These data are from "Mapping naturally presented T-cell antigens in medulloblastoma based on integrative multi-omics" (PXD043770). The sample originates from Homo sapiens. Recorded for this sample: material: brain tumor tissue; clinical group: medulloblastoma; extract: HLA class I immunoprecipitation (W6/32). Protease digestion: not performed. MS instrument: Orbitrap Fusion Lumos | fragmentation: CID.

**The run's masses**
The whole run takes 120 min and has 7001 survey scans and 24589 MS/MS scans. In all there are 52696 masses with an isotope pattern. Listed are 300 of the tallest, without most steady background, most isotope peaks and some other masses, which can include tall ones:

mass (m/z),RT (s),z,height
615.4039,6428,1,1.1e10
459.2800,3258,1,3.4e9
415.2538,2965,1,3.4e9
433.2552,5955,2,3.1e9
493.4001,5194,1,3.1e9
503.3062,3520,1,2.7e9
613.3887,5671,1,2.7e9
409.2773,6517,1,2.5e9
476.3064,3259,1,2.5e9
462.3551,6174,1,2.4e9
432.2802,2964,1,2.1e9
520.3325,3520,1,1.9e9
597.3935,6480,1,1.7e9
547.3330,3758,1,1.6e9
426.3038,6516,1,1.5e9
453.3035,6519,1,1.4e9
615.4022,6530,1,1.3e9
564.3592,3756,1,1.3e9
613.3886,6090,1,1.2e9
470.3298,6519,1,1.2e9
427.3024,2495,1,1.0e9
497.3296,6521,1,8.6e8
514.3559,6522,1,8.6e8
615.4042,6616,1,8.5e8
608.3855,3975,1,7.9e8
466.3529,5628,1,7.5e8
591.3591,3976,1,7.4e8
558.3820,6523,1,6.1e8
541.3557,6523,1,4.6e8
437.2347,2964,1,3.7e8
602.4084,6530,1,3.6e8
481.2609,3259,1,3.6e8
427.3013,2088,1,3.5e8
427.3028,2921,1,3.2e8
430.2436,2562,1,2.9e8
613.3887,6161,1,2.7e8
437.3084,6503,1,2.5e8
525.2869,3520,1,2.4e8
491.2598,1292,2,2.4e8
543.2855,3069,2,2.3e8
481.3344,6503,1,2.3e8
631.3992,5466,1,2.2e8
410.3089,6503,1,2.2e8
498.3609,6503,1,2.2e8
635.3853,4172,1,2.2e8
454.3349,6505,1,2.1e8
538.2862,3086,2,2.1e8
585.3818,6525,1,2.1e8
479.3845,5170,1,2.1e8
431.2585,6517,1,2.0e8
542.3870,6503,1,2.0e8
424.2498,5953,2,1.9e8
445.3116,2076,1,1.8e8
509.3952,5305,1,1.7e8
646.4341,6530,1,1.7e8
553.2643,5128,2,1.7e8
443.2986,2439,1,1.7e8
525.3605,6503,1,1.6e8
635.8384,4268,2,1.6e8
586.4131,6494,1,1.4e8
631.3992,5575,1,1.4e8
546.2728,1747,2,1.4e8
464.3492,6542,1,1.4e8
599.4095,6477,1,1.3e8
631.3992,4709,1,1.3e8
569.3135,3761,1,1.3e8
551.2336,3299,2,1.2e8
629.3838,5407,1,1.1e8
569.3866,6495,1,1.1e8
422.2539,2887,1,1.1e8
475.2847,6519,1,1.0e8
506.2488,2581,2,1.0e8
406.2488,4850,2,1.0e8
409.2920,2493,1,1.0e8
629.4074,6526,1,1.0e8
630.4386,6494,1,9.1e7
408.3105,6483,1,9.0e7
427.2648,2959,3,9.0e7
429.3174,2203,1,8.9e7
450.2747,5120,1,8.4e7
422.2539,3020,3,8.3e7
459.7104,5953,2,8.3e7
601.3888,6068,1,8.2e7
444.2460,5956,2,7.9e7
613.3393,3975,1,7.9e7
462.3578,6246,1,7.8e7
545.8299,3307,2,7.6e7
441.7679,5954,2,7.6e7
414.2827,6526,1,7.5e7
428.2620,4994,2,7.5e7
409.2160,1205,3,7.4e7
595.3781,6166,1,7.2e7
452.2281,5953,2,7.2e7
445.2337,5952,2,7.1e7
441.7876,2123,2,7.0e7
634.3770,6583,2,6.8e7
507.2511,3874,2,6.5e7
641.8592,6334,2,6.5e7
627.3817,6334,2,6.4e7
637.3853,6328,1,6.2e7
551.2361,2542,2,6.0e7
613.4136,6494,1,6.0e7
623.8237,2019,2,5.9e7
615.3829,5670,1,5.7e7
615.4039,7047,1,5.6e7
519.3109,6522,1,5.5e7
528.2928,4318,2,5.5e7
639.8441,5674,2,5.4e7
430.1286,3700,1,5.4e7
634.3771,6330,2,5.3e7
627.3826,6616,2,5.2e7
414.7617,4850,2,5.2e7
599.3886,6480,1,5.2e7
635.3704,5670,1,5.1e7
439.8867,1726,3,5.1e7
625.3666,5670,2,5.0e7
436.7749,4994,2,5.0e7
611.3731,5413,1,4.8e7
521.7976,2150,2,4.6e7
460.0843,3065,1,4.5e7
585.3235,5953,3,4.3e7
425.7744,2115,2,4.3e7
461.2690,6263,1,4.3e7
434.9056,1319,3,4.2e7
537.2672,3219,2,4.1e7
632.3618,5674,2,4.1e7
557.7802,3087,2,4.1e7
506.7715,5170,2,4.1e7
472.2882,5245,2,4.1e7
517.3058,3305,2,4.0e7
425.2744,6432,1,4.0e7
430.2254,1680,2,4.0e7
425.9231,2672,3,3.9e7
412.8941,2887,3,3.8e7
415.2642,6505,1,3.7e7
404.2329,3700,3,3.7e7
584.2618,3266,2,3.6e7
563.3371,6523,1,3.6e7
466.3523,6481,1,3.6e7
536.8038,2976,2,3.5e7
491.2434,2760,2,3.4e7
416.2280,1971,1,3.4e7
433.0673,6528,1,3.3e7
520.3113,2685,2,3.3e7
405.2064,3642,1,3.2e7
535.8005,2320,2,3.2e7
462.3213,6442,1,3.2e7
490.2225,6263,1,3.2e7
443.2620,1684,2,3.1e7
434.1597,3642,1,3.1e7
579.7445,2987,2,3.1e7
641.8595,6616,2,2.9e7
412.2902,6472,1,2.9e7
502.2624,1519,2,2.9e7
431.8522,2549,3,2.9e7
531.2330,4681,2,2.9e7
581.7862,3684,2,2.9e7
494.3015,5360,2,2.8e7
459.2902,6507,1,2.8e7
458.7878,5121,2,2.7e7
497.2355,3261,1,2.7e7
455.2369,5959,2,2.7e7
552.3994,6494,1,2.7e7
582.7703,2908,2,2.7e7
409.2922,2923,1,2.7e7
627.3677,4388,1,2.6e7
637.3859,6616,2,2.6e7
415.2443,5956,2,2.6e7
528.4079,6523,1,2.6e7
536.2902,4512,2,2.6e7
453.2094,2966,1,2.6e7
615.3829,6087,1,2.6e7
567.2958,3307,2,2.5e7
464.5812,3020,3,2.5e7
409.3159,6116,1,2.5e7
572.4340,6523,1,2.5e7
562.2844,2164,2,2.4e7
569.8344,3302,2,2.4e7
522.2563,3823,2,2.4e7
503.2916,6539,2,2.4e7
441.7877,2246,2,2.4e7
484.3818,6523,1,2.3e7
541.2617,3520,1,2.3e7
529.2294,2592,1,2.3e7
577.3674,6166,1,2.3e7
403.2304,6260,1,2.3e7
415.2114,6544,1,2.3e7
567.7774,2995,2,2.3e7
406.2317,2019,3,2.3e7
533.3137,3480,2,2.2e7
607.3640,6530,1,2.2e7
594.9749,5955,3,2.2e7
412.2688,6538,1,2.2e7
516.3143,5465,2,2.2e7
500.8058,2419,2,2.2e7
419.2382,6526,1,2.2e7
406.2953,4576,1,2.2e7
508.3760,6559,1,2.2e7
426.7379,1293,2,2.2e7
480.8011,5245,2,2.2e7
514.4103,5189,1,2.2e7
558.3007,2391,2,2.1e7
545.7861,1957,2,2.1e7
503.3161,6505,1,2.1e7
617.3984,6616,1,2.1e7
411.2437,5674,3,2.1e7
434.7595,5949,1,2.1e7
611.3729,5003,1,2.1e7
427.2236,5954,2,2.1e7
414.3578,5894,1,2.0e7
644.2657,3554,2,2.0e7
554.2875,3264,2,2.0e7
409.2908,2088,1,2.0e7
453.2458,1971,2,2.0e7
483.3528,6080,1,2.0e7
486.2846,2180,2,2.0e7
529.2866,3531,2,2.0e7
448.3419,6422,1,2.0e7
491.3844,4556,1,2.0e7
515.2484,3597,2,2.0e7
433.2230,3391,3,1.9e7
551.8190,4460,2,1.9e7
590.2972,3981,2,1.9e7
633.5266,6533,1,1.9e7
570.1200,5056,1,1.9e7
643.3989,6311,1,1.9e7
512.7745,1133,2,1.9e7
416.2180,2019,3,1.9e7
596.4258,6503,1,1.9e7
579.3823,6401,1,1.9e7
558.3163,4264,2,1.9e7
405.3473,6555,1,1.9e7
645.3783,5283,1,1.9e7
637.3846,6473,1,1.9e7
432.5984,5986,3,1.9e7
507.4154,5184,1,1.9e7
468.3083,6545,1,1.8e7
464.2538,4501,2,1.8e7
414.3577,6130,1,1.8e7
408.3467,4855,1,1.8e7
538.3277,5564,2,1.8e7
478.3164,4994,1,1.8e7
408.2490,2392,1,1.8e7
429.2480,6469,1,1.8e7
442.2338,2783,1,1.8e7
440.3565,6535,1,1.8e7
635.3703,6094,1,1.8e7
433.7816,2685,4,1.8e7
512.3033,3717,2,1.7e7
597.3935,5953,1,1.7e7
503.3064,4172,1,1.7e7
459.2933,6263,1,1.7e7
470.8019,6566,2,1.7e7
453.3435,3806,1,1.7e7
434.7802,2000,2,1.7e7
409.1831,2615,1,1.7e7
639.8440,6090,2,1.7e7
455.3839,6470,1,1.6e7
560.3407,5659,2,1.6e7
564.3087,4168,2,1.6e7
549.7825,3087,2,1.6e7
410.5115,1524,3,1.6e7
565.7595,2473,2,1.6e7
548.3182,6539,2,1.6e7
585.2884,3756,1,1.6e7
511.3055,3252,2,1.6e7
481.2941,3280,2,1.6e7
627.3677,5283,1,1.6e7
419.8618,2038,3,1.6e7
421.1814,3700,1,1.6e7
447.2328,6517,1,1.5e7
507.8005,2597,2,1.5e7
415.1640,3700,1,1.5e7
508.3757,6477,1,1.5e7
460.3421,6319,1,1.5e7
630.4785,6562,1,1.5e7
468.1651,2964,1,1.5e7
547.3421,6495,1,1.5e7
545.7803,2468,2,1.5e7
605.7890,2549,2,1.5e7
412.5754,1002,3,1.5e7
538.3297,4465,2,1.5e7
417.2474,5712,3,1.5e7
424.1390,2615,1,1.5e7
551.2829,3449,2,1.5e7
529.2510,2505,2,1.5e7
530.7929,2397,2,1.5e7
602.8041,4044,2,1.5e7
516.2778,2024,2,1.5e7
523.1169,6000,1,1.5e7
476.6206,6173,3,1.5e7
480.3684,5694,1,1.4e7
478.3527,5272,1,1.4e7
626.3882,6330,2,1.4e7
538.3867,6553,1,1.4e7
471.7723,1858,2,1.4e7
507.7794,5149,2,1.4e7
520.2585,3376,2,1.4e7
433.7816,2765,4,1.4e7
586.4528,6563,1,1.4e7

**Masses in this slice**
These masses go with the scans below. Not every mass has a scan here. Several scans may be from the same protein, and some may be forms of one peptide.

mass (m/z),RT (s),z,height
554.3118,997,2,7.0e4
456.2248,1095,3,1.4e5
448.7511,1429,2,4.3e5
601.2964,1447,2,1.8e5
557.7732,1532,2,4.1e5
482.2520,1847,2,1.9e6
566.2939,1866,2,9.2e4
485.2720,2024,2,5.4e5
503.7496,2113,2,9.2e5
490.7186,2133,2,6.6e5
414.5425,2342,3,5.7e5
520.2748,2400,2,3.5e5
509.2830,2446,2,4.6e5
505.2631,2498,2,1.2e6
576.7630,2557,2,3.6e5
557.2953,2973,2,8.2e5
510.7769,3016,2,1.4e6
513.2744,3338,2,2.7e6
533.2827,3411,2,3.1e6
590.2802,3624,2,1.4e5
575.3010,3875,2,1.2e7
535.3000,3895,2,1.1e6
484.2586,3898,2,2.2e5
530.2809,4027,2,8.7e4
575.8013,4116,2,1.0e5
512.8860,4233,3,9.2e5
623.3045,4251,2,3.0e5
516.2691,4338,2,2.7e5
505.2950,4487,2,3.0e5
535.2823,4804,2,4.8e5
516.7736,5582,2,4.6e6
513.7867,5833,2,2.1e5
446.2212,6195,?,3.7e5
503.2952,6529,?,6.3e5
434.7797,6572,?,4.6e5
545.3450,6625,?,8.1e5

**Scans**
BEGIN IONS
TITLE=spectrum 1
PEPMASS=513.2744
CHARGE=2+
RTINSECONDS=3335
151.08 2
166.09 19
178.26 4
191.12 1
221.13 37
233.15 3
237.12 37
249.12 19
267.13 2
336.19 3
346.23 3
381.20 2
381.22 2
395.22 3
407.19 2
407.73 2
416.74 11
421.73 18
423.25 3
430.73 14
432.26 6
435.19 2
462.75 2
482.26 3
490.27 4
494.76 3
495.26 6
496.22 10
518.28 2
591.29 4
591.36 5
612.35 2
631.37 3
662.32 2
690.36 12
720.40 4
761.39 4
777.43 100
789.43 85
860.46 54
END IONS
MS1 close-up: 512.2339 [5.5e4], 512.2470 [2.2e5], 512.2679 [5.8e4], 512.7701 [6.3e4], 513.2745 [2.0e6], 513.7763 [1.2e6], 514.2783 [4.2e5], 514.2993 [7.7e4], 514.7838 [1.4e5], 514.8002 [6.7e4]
Fragment matches:
166.09 y1
221.13 a2
237.12 y2
249.12 b2
336.19 y3
395.22 b7++
407.19 a4
421.73 b8-H2O++
430.73 b8++
435.19 b4
462.75 y8++
591.29 b5
591.36 y5
690.36 b6
720.40 y6
777.43 y7
789.43 b7
860.46 b8
Proposed sequence: TFGERVVAF
Confidence: near certain

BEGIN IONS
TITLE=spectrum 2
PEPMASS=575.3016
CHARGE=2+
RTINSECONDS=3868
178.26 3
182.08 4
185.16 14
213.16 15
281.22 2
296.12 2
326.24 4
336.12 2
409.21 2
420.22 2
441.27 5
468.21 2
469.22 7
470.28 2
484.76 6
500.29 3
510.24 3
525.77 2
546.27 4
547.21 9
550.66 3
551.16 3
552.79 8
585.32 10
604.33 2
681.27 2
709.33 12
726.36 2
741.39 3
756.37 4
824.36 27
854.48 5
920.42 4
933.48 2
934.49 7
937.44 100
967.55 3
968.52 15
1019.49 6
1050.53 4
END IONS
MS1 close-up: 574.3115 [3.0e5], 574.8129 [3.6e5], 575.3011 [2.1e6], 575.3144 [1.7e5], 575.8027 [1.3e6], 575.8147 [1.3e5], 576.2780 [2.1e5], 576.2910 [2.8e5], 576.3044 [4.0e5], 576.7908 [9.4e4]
Fragment matches:
182.08 y1
185.16 a2
213.16 b2
296.12 y2
326.24 b3
409.21 y3
441.27 b4
469.22 y7++
484.76 b8++
525.77 y8++
546.27 y4
604.33 b5
709.33 y5
741.39 b6
824.36 y6
854.48 b7
920.42 y7-NH3
937.44 y7
968.52 b8
1050.53 y8
Proposed sequence: VLLDYHLNY
Confidence: near certain

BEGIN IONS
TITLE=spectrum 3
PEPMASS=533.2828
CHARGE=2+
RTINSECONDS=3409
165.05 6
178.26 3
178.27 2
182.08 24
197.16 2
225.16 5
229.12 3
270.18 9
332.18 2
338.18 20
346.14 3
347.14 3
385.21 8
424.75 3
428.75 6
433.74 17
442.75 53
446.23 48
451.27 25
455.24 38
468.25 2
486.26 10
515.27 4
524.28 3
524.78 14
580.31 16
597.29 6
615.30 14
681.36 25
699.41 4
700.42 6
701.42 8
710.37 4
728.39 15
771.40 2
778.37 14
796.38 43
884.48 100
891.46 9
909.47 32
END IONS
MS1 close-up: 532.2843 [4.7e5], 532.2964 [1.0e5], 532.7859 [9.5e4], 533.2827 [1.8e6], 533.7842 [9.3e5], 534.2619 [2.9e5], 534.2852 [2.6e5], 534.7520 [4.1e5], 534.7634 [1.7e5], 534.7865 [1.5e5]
Fragment matches:
182.08 y1
229.12 internal-LD
270.18 b3
332.18 y5-H2O++
338.18 y2
385.21 b4
433.74 b8-H2O++
442.75 b8++
446.23 y7-H2O++
451.27 y3
455.24 y7++
468.25 b5-H2O
486.26 b5
524.28 precursor-H2O++
580.31 y4
597.29 b6-H2O
615.30 b6
681.36 y5
710.37 b7-H2O
728.39 b7
778.37 y6-H2O
796.38 y6
884.48 b8
891.46 y7-H2O
909.47 y7
Proposed sequence: GVLDTELRY
Confidence: near certain

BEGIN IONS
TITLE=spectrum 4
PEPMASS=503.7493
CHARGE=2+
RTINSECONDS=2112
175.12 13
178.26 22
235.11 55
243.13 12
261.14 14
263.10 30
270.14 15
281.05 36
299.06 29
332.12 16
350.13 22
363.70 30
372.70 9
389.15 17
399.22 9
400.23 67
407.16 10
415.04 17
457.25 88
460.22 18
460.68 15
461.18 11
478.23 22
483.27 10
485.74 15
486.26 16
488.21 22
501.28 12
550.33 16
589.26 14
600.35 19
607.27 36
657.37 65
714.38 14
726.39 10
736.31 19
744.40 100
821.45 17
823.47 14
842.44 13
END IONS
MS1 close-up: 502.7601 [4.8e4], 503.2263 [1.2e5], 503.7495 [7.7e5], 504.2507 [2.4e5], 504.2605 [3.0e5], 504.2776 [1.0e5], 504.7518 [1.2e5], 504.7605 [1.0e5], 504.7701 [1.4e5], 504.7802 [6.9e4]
Fragment matches:
175.12 y1
235.11 a2
263.10 b2
332.12 b3-H2O
350.13 b3
363.70 y7-H2O++
372.70 y7++
389.15 b4-H2O
400.23 y3
407.16 b4
483.27 y4-H2O
488.21 b5-H2O
501.28 y4
589.26 b6-H2O
600.35 y5
607.27 b6
657.37 y6
726.39 y7-H2O
744.40 y7
Proposed sequence: DFSGVTPQR
Confidence: near certain

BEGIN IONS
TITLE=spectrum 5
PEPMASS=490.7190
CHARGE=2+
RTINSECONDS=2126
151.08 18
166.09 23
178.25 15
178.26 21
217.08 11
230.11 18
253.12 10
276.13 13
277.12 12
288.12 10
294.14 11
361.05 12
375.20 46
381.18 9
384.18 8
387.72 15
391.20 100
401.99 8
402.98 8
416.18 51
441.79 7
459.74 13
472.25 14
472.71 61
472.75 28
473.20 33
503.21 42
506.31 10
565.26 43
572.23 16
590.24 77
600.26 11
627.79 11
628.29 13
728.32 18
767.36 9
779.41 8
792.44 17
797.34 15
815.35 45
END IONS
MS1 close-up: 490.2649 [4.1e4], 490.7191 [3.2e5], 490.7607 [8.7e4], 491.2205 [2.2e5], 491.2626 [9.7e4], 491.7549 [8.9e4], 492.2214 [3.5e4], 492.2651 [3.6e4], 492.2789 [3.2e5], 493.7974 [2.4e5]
Fragment matches:
166.09 y1
217.08 b2
276.13 y2-H2O
277.12 y2-NH3
288.12 b3
294.14 y2
391.20 y3
416.18 b4
503.21 b5
565.26 y5
572.23 b6-H2O
590.24 b6
797.34 b8-H2O
815.35 b8
Proposed sequence: SEAQSSPQF
Confidence: near certain

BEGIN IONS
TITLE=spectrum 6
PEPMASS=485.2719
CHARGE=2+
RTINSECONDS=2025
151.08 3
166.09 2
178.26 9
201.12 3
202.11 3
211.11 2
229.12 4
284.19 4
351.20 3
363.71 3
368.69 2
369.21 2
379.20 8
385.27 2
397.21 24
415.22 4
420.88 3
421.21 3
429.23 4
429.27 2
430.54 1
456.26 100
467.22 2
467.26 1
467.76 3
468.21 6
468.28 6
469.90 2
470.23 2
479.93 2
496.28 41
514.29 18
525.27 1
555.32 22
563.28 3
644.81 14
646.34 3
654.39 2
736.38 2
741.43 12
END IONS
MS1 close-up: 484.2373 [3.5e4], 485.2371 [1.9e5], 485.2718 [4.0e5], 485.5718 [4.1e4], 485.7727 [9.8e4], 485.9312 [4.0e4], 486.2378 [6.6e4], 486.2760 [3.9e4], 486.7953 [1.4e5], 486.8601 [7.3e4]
Fragment matches:
201.12 a2
211.11 b2-H2O
229.12 b2
397.21 b4-H2O
415.22 b4
456.26 y4
496.28 b5-H2O
514.29 b5
555.32 y5
654.39 y6
741.43 y7
Proposed sequence: EVSVVPPSR
Confidence: near certain

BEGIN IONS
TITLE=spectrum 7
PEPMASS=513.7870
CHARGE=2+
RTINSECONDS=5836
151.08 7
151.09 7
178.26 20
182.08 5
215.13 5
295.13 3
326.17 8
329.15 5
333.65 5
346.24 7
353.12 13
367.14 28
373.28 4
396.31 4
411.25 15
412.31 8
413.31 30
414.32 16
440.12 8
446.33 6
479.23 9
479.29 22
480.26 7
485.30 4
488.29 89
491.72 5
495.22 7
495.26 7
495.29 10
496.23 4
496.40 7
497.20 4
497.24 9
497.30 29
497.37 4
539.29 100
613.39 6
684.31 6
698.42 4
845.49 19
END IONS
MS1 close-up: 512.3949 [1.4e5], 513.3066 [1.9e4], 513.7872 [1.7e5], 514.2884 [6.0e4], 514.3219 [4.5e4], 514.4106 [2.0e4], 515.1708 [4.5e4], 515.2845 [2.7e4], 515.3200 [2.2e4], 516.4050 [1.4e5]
Fragment matches:
182.08 y1
329.15 y2
488.29 b5
539.29 y4
698.42 b7
845.49 b8
Proposed sequence: IFGGIPLFY
Confidence: very likely

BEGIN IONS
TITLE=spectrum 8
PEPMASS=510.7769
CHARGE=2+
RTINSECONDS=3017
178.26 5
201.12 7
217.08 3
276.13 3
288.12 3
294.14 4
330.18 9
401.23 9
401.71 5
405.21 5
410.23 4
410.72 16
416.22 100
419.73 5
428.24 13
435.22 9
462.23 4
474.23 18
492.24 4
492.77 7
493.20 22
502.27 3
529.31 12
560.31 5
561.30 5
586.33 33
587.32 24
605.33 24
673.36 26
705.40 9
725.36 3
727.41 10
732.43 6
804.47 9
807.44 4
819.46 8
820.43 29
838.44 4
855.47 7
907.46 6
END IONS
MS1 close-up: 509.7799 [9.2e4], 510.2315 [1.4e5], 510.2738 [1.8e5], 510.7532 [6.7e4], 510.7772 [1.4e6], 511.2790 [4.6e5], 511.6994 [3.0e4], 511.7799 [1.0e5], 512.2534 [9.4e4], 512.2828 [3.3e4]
Fragment matches:
201.12 b2
330.18 b3-H2O
401.71 y8-H2O++
405.21 internal-FSGL
410.72 y8++
416.22 y4
435.22 b4
474.23 b5-H2O
492.24 b5
529.31 y5
586.33 y6
587.32 b6-H2O
605.33 b6
673.36 y7
820.43 y8
907.46 y9
Proposed sequence: ISFSGLPSGR
Confidence: near certain

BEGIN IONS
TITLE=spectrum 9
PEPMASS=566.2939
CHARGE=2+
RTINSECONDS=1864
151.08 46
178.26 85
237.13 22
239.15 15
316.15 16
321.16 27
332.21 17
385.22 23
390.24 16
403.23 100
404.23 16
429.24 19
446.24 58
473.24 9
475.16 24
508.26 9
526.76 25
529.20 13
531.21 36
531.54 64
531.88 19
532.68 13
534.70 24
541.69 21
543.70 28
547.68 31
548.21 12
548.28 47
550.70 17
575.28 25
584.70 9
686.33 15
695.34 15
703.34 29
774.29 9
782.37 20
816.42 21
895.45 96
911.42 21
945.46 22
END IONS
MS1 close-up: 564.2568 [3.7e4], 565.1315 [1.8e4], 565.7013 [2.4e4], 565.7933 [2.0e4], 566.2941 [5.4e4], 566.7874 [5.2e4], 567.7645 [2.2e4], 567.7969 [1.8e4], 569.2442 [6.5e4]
Fragment matches:
237.13 b2
332.21 b3-H2O
385.22 y3-H2O
403.23 y3
695.34 y5
782.37 y6
895.45 y7
Proposed sequence: HVISYEVER
Confidence: near certain
Likely co-fragmented peptide: SVEIQEPSSR, charge 2, m/z 566.29; its peaks: b3 316.15, b4 429.24, y4 446.24, b6 686.33, y6 703.34, y7 816.42, y8 945.46

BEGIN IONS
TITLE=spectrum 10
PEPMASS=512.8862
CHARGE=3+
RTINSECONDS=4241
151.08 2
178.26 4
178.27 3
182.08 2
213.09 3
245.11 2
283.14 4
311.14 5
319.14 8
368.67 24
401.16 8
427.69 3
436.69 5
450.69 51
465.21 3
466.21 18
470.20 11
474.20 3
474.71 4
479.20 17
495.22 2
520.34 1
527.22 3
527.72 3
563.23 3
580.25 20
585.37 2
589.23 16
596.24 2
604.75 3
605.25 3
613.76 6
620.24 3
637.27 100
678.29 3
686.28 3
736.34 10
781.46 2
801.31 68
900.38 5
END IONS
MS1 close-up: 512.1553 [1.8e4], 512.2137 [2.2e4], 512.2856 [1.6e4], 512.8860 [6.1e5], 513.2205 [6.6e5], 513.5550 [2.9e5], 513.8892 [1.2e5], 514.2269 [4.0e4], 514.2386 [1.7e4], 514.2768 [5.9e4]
Fragment matches:
182.08 y1
213.09 internal-DP
283.14 a2
311.14 b2
319.14 y2
368.67 y6++
466.21 y3
474.20 b3
474.71 y8++
563.23 y4-NH3
580.25 y4
589.23 b4
604.75 y10-H2O++
605.25 y10-H2O++ isotope
613.76 y10++
620.24 y5-NH3
637.27 y5
678.29 b11++
686.28 b5
736.34 y6
801.31 b6
900.38 b7
Proposed sequence: YFYDPDVGNFHY
Confidence: near certain

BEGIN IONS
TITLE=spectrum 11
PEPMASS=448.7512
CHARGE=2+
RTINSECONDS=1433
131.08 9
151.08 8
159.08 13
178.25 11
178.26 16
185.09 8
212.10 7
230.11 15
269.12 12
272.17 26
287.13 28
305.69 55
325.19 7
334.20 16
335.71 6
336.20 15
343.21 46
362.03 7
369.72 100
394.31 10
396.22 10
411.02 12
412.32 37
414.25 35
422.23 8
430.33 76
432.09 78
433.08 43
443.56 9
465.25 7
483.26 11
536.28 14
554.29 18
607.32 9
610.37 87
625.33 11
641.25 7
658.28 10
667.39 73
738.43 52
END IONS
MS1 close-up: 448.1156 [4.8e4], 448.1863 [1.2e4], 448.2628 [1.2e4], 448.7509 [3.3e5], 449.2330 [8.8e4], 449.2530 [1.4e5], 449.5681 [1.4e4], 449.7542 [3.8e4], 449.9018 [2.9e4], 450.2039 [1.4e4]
Fragment matches:
131.08 a2
159.08 b2
212.10 b3-H2O
230.11 b3
269.12 b4-H2O
272.17 y2
287.13 b4
305.69 y6++
325.19 internal-AGPV
334.20 y7++
343.21 y3
369.72 y8++
414.25 y4
465.25 b6-H2O
483.26 b6
536.28 b7-H2O
554.29 b7
607.32 b8-H2O
610.37 y6
625.33 b8
667.39 y7
738.43 y8
Proposed sequence: SAAGPVAAPR
Confidence: near certain

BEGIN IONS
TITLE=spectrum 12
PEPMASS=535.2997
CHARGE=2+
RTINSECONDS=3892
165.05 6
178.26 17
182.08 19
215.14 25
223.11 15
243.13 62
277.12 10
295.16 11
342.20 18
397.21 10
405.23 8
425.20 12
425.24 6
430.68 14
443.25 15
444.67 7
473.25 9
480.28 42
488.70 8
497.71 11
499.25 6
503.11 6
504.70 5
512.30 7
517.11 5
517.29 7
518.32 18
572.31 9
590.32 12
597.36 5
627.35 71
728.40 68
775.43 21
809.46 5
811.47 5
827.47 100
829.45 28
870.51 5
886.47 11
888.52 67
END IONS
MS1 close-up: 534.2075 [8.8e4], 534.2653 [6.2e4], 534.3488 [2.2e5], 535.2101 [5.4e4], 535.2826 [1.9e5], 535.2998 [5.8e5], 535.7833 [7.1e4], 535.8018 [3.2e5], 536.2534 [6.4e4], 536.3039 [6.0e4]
Fragment matches:
182.08 y1
215.14 a2
243.13 b2
295.16 y2
342.20 b3
405.23 y7-H2O++
425.24 b4-H2O
443.25 b4
480.28 y4
572.31 b5-H2O
590.32 b5
627.35 y5
728.40 y6
775.43 b7
809.46 y7-H2O
827.47 y7
870.51 b8-H2O
888.52 b8
Proposed sequence: LEVTFGKLY
Confidence: near certain

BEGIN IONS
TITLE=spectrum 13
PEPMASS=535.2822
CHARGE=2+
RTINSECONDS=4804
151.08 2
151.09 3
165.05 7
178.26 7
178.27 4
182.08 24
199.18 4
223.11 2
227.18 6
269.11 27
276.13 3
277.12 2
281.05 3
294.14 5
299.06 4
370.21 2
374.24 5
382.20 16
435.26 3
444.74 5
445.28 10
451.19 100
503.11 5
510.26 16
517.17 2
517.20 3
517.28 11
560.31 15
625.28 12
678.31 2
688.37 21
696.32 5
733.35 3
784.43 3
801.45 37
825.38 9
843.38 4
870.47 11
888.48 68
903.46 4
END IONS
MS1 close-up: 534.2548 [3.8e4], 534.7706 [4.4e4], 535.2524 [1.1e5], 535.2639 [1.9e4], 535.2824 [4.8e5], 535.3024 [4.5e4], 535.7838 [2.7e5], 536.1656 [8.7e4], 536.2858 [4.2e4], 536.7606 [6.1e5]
Fragment matches:
182.08 y1
199.18 a2
227.18 b2
269.11 y2
374.24 b3
382.20 y3
445.28 b4
510.26 y4
560.31 b5
625.28 y5
678.31 y6-H2O
688.37 b6
696.32 y6
784.43 b7-NH3
801.45 b7
825.38 y7-H2O
843.38 y7
870.47 b8-H2O
888.48 b8
Proposed sequence: LLFADQLSY
Confidence: near certain

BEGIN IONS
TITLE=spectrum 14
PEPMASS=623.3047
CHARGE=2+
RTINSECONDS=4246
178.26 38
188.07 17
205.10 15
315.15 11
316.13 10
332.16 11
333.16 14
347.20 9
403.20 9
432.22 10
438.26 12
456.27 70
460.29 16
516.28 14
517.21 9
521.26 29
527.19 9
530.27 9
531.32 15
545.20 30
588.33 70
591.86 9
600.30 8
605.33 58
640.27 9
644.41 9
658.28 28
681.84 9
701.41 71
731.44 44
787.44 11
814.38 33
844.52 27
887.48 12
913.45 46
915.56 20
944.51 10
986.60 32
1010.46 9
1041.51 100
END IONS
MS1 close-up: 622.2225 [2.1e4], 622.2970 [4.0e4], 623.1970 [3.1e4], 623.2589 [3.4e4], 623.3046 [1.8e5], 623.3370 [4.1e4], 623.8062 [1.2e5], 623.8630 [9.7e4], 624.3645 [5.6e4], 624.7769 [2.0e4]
Fragment matches:
205.10 y1
315.15 y2-H2O
316.13 y2-NH3
333.16 y2
432.22 y3
456.27 internal-WIR
517.21 a5
521.26 b9++
527.19 b5-H2O
530.27 y8++
545.20 b5
588.33 y4
640.27 b6-H2O
658.28 b6
701.41 y5
814.38 b7
887.48 y6
913.45 b8
944.51 y7
1041.51 b9
Proposed sequence: GEDGWIRVQW
Confidence: near certain

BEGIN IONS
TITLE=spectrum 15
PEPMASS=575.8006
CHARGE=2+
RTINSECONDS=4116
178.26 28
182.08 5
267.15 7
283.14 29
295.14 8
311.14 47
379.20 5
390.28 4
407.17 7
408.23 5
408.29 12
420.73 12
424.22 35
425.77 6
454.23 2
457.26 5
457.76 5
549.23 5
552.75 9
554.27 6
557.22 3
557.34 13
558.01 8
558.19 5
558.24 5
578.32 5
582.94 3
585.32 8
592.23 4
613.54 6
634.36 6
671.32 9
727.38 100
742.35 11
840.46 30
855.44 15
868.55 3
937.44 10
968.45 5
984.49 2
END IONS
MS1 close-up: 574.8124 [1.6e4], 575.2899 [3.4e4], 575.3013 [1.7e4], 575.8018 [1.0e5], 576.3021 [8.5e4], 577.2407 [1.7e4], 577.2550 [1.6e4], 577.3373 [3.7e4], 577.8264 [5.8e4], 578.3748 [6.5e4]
Fragment matches:
182.08 y1
283.14 a2
311.14 b2
420.73 y7++
424.22 b3
634.36 b5
727.38 y6
840.46 y7
Proposed sequence: YFLPITPHY
Confidence: near certain
Likely co-fragmented peptide: FFIAGRYEF, charge 2, m/z 575.29; its peaks: b2 295.14, b3 408.23, y5 671.32, y6 742.35, y7 855.44, b8 984.49

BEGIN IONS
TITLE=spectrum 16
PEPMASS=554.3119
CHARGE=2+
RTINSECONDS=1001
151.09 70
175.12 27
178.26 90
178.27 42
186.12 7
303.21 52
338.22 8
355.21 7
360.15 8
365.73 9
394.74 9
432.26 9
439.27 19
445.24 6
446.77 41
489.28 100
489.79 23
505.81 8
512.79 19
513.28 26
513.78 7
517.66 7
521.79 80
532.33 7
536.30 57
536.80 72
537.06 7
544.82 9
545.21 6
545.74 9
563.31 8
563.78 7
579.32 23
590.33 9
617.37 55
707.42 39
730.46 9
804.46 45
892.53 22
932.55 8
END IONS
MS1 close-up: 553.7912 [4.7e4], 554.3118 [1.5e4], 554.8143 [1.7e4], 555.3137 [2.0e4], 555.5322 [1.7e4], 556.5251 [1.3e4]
Fragment matches:
175.12 y1
360.15 b3-H2O
365.73 y6++
432.26 y3
439.27 y7++
489.28 y4
489.79 y8++
617.37 y5
730.46 y6
804.46 b7
Proposed sequence: ETFIKGKER
Confidence: near certain

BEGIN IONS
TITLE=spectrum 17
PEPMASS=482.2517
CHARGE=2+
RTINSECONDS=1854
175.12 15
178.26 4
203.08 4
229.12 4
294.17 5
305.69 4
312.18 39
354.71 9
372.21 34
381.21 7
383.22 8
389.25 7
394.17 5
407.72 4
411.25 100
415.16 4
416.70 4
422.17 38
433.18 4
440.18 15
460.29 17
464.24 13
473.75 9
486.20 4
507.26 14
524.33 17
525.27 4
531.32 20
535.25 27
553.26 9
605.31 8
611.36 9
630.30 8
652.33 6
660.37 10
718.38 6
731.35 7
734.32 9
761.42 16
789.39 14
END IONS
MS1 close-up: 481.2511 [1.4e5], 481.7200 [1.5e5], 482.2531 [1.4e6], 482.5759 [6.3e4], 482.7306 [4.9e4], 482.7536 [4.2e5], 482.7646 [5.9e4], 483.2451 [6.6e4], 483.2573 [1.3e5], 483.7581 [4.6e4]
Fragment matches:
203.08 b2
372.21 y7-H2O++
381.21 y7++
389.25 y3
407.72 y8-H2O++
415.16 b4-H2O
416.70 b8++
433.18 b4
460.29 y4
486.20 b5-H2O
531.32 y5
660.37 y6
731.35 b7
761.42 y7
Proposed sequence: MATEAARTL
Confidence: near certain

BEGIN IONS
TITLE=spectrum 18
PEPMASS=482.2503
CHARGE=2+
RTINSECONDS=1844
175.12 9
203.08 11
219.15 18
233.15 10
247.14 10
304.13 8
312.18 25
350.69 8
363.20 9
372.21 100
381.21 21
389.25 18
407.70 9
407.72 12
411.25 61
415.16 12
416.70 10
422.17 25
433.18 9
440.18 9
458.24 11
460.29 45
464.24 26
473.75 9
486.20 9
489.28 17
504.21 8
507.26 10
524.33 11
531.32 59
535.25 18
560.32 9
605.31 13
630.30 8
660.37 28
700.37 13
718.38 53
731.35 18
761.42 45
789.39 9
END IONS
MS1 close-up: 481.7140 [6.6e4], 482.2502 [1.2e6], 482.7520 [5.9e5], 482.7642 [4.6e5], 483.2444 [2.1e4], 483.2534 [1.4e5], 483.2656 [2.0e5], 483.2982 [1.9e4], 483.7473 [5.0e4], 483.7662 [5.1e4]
The same precursor as scan 17 and at about the same time. The peaks in common include that scan's b7, b8++, y3, y4, y5, y6, y7 and y7++.
Fragment matches:
203.08 b2
233.15 y2
304.13 b3
372.21 y7-H2O++
381.21 y7++
389.25 y3
407.70 b8-H2O++
407.72 y8-H2O++
415.16 b4-H2O
416.70 b8++
433.18 b4
460.29 y4
486.20 b5-H2O
504.21 b5
531.32 y5
660.37 y6
731.35 b7
761.42 y7
Proposed sequence: MATEAARTL
Confidence: near certain

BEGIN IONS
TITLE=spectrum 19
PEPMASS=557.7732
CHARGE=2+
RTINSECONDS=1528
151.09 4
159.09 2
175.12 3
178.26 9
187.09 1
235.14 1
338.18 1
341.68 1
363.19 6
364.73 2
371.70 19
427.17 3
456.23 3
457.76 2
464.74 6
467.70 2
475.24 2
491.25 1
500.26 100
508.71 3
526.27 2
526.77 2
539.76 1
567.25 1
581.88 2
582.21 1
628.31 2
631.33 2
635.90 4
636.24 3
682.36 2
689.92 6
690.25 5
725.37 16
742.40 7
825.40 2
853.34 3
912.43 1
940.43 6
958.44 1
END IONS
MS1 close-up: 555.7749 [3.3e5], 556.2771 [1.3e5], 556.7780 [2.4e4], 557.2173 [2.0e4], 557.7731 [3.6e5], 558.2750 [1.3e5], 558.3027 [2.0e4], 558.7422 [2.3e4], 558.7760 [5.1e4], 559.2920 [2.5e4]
Fragment matches:
159.09 imm(W)
175.12 y1
363.19 y6-NH3++
371.70 y6++
456.23 y7-NH3++
464.74 y7++
491.25 y8-H2O++
500.26 y8++
628.31 y5-NH3
725.37 y6-NH3
742.40 y6
912.43 a8
940.43 b8
Proposed sequence: DAWPGQRER
Confidence: near certain

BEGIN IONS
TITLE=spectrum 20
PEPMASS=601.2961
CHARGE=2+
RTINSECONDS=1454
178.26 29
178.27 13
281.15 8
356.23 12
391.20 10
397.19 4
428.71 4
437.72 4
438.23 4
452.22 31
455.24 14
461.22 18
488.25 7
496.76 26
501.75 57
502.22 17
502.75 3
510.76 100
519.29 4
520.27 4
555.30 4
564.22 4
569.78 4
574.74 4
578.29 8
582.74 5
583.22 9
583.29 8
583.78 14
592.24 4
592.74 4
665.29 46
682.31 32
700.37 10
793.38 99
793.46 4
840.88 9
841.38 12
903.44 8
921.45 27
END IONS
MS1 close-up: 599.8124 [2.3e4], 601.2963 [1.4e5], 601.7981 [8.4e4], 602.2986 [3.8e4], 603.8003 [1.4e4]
Fragment matches:
281.15 y2
356.23 internal-KQV
391.20 y3-H2O
397.19 b6++
452.22 b7-H2O++
461.22 b7++
501.75 b8-H2O++
502.22 b4
510.76 b8++
519.29 y4-H2O
665.29 b5
700.37 y5
793.38 b6
903.44 b7-H2O
921.45 b7
Proposed sequence: RESEYKQVY
Confidence: near certain

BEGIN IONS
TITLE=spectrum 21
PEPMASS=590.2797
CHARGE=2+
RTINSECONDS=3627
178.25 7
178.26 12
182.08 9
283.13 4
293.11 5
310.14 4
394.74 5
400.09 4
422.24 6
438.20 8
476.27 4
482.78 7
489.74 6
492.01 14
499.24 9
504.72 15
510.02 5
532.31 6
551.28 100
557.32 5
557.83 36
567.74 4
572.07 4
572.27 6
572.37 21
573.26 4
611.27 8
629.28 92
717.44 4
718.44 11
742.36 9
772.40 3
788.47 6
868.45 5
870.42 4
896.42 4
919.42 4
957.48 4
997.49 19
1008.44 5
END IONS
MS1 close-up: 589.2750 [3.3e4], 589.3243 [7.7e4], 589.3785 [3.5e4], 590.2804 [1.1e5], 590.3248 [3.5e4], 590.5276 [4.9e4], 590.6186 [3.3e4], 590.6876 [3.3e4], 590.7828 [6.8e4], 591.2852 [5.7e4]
Fragment matches:
182.08 y1
293.11 y2-NH3
310.14 y2
438.20 y3
551.28 y4
611.27 b6-H2O
629.28 b6
742.36 b7
870.42 b8
Proposed sequence: EEAEGILQQY
Confidence: very likely

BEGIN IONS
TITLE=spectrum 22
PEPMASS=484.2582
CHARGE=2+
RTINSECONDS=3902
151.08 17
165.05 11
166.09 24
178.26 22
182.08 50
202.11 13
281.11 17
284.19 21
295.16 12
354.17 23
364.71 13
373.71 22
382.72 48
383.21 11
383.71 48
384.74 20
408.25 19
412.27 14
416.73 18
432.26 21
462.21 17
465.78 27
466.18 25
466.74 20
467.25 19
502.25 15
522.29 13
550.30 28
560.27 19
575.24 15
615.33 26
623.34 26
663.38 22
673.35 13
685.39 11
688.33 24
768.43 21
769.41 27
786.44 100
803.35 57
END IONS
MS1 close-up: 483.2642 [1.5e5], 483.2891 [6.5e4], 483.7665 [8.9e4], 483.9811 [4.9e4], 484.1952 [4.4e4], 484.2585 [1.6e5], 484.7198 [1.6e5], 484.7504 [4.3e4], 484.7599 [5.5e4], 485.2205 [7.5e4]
Fragment matches:
182.08 y1
295.16 y2
408.25 y3
522.29 y4
560.27 b6
623.34 y5
673.35 b7
768.43 b8-H2O
769.41 b8-NH3
786.44 b8
Proposed sequence: GTSVTNLLY
Confidence: near certain

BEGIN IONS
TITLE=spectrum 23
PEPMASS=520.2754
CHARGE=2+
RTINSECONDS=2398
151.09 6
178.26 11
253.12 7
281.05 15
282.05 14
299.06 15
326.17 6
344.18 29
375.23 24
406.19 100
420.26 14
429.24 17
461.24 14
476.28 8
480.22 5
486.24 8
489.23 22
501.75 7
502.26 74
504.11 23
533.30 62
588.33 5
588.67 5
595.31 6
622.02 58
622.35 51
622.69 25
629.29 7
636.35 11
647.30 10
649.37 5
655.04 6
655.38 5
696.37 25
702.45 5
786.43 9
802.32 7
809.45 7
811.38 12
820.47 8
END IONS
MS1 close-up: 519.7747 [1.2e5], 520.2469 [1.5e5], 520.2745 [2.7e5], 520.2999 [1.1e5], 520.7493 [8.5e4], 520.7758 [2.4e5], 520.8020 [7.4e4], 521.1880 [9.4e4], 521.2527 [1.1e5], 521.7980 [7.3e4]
Fragment matches:
326.17 b3-H2O
344.18 b3
375.23 y3
476.28 y4
489.23 b4-H2O
533.30 y5
647.30 b6-H2O
696.37 y6
809.45 y7
Proposed sequence: ETLYGTSIR
Confidence: near certain

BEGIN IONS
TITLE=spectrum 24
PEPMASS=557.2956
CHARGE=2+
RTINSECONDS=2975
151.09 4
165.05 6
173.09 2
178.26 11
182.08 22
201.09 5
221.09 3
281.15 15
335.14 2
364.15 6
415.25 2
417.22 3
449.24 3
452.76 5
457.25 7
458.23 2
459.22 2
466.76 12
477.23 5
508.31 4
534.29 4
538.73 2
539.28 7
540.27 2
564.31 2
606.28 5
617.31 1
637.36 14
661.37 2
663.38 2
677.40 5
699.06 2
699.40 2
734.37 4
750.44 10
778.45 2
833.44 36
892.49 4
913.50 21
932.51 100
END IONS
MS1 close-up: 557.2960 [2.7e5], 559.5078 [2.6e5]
Fragment matches:
173.09 a2
182.08 y1
201.09 b2
281.15 y2
364.15 b3
417.22 b7++
449.24 a4
457.25 y7++
466.76 b8++
477.23 b4
508.31 y4
606.28 b5
637.36 y5
734.37 b6
750.44 y6
833.44 b7
913.50 y7
932.51 b8
Proposed sequence: AEYIEKVVY
Confidence: near certain

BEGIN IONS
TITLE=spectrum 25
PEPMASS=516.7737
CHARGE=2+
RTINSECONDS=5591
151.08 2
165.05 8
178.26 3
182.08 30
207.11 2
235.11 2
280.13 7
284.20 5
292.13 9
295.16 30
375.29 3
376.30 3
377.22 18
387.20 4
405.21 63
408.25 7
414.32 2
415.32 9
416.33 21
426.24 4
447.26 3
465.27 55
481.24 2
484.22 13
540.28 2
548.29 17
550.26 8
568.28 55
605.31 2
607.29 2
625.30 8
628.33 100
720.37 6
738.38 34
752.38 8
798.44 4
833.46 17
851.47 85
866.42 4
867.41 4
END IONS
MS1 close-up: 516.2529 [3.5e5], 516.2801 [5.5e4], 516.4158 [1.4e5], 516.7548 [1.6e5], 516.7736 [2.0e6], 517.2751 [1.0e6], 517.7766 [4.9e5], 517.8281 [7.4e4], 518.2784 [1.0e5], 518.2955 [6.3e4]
Fragment matches:
182.08 y1
207.11 a2
235.11 b2
284.20 internal-GLL
292.13 b3
295.16 y2
377.22 a4
387.20 b4-H2O
405.21 b4
408.25 y3
447.26 y4-H2O
465.27 y4
481.24 internal-FGLY
540.28 a5
550.26 b5-H2O
568.28 b5
607.29 b6-H2O
625.30 b6
628.33 y5
720.37 b7-H2O
738.38 b7
798.44 y7
833.46 b8-H2O
851.47 b8
Proposed sequence: SFGLYGLLY
Confidence: near certain
Likely co-fragmented peptide: FFGPVGFNF, charge 2, m/z 516.25; its peaks: y2 280.13, y4 484.22, b5 548.29, b6 605.31, b7 752.38, b8 866.42

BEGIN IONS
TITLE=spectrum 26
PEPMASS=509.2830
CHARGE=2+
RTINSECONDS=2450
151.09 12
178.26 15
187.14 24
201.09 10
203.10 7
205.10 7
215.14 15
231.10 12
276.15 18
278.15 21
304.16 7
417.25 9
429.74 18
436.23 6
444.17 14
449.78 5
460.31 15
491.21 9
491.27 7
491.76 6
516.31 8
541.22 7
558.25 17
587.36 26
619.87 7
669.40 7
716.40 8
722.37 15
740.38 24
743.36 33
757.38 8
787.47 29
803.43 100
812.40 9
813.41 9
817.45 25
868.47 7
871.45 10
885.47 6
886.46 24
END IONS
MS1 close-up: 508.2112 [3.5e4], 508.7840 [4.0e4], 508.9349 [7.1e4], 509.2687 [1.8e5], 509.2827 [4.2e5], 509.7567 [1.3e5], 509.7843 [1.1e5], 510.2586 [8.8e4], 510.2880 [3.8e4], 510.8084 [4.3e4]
Fragment matches:
187.14 a2
215.14 b2
304.16 y2
417.25 y3
516.31 y4
587.36 y5
716.40 y6
803.43 y7
Proposed sequence: TISEAVLER
Confidence: near certain

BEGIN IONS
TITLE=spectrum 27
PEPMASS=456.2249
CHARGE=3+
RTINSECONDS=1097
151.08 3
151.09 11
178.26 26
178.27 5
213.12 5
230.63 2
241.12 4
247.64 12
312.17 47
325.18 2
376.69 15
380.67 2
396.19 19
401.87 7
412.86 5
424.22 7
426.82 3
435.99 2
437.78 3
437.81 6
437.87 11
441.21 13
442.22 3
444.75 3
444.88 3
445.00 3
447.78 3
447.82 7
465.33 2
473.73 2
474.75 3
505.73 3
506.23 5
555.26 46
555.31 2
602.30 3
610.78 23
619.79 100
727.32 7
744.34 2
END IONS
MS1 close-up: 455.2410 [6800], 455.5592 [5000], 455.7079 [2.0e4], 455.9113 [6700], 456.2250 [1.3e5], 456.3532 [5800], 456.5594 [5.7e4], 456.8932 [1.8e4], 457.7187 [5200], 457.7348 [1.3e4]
Fragment matches:
241.12 b2-NH3
247.64 y3++
312.17 y4++
376.69 y5++
441.21 y6++
505.73 y7++
555.26 y8++
610.78 y9-H2O++
619.79 y9++
727.32 b6-NH3
744.34 b6
Proposed sequence: KEVEEEERRY
Confidence: near certain

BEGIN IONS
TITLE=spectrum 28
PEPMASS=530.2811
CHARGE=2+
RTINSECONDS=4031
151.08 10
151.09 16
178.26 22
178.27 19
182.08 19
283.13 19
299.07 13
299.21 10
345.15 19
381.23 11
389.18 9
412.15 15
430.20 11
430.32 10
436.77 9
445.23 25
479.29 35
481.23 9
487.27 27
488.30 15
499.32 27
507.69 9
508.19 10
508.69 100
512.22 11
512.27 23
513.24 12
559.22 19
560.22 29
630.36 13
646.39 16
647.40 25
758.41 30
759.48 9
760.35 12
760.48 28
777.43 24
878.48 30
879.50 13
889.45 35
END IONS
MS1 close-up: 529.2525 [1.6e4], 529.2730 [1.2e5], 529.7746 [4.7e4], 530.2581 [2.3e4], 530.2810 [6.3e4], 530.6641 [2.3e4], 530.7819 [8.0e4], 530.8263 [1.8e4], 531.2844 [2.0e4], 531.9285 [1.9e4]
Fragment matches:
182.08 y1
283.13 y2
389.18 b4
430.20 y3
445.23 y7++
630.36 b6
758.41 y6
777.43 b7
878.48 b8
889.45 y7
Proposed sequence: GLMSKIFTY
Confidence: near certain

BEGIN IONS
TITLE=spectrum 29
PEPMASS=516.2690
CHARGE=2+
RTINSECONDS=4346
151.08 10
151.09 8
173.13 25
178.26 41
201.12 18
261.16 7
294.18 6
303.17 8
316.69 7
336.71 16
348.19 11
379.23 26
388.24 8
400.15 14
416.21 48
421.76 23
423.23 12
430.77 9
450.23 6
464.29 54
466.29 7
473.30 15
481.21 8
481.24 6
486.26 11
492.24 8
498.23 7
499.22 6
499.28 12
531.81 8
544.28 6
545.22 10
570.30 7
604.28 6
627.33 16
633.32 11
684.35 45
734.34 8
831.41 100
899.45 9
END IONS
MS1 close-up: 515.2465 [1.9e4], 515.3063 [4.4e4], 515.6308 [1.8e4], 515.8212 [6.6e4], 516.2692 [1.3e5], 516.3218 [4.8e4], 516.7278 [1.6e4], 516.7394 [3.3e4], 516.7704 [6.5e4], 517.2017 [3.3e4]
Fragment matches:
173.13 a2
201.12 b2
348.19 b3
416.21 y7++
627.33 y5
633.32 b6
684.35 y6
831.41 y7
Proposed sequence: TVFGEVPHF-[Amidated]
Confidence: near certain

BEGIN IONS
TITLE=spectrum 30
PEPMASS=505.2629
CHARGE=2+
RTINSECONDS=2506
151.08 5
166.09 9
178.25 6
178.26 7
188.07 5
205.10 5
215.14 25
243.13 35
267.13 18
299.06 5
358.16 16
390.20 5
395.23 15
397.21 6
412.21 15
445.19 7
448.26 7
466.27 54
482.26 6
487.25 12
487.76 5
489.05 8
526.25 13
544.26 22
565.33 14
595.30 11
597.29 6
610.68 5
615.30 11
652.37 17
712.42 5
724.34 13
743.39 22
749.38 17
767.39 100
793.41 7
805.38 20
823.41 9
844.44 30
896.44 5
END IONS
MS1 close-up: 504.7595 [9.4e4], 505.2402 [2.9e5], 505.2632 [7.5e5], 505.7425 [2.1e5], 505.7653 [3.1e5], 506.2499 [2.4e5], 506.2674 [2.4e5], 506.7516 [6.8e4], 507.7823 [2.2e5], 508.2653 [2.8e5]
Fragment matches:
166.09 y1
215.14 a2
243.13 b2
267.13 y2
358.16 b3
395.23 y3
445.19 b4
448.26 y4-H2O
466.27 y4
526.25 b5-H2O
544.26 b5
565.33 y5
597.29 b6-H2O
615.30 b6
652.37 y6
743.39 b7
749.38 y7-H2O
767.39 y7
844.44 b8
896.44 y8
Proposed sequence: LEDSVAKTF
Confidence: near certain

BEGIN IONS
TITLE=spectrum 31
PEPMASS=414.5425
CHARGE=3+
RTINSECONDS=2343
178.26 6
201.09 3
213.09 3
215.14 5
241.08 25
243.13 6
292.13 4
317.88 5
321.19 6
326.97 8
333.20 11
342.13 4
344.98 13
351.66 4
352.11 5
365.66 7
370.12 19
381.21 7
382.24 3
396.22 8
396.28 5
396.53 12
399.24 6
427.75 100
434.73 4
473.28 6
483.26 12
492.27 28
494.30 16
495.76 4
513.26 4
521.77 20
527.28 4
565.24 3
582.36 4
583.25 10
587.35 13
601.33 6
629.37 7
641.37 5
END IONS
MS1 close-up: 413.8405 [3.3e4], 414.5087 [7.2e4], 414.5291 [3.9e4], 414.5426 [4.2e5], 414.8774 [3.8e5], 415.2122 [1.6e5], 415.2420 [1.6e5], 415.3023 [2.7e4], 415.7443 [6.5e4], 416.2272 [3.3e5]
Fragment matches:
241.08 b2-H2O
292.13 b5-H2O++
321.19 y5++
365.66 b6-H2O++
370.12 b3-H2O
381.21 y3
399.24 y6++
427.75 y7++
483.26 y8-H2O++
492.27 y8++
494.30 y4
521.77 b9-H2O++
583.25 b5-H2O
641.37 y5
Proposed sequence: EEEGRFLKAY
Confidence: near certain

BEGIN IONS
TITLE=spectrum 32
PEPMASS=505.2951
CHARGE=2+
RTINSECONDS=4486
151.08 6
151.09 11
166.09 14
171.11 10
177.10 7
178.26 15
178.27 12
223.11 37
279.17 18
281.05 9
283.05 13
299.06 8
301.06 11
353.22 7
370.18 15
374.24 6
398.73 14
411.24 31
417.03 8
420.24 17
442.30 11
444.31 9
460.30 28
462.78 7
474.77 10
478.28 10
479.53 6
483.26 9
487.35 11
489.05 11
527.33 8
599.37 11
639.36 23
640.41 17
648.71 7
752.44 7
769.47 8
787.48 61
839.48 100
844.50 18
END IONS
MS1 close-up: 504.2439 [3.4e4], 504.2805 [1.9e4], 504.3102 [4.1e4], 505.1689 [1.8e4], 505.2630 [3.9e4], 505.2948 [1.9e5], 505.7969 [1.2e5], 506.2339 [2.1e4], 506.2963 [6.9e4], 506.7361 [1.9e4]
Fragment matches:
166.09 y1
171.11 b2
223.11 y2
353.22 b4-H2O
370.18 y3
411.24 y7-H2O++
420.24 y7++
483.26 y4
527.33 b5
639.36 y5
640.41 b6
752.44 y6
769.47 b7-H2O
787.48 b7
839.48 y7
844.50 b8
Proposed sequence: VASIRLFGF
Confidence: near certain

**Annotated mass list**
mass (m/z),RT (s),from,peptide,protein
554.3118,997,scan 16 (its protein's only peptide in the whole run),ETFIKGKER,CTCF (rests on one peptide)
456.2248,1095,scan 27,KEVEEEERRY,LIMCH1
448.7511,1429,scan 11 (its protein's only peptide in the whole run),SAAGPVAAPR,SLC66A1 (rests on one peptide)
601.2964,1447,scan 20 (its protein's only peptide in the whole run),RESEYKQVY,FNDC3B (rests on one peptide)
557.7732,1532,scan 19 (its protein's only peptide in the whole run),DAWPGQRER,SREBF2 (rests on one peptide)
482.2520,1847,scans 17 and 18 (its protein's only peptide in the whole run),MATEAARTL,LAMC3 (rests on one peptide)
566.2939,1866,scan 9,HVISYEVER,RNF213
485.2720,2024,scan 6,EVSVVPPSR,SMU1
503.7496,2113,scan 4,DFSGVTPQR,CDC5L
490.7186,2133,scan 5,SEAQSSPQF,RNF213
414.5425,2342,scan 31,EEEGRFLKAY,RNF213
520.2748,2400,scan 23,ETLYGTSIR,TAMALIN
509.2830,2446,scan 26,TISEAVLER,LIMCH1
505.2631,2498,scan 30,LEDSVAKTF,RNF213
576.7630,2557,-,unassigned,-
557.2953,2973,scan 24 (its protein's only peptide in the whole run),AEYIEKVVY,LAMB1 (rests on one peptide)
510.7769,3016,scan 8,ISFSGLPSGR,ZFP36
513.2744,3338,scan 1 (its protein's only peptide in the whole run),TFGERVVAF,RRM2B (rests on one peptide)
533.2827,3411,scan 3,GVLDTELRY,SON
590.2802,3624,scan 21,EEAEGILQQY,LIMCH1
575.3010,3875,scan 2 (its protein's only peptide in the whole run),VLLDYHLNY,FMR1 (rests on one peptide)
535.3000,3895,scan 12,LEVTFGKLY,HERC2P3 (or a close relative)
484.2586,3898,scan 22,GTSVTNLLY,CRYBG3
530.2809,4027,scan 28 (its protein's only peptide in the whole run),GLMSKIFTY,KLHL35 (rests on one peptide)
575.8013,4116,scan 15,YFLPITPHY,CAD
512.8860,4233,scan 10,YFYDPDVGNFHY,HDAC3
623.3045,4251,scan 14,GEDGWIRVQW,HERC2P3 (or a close relative)
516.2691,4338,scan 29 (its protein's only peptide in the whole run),TVFGEVPHF-[Amidated],PRDM14 (rests on one peptide)
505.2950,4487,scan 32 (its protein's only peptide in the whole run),VASIRLFGF,SLC35A2 (rests on one peptide)
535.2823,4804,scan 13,LLFADQLSY,RNF213
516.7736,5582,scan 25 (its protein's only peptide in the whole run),SFGLYGLLY,MFN2 (rests on one peptide)
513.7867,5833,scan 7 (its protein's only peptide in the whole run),IFGGIPLFY,SLC6A4 (rests on one peptide)
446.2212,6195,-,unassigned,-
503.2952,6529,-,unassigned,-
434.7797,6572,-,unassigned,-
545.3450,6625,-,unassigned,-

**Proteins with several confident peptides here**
- Scans 5, 9, 13, 30 and 31: 5 peptides of E3 ubiquitin-protein ligase RNF213 (RNF213, Q63HN8). These scans cover residues 188-196, 987-995, 1894-1902, 4199-4208 and 4919-4927 of its 5207 residues.
- Scans 12 and 14: 2 peptides of Putative HERC2-like protein 3 (HERC2P3, Q9BVR0). These scans cover residues 456-464 and 627-636 of its 1158 residues. Each could also come from a close relative.
- Scans 21, 26 and 27: 3 peptides of LIM and calponin homology domains-containing protein 1 (LIMCH1, Q9UPQ0). These scans cover residues 437-446, 451-459 and 808-817 of its 1083 residues.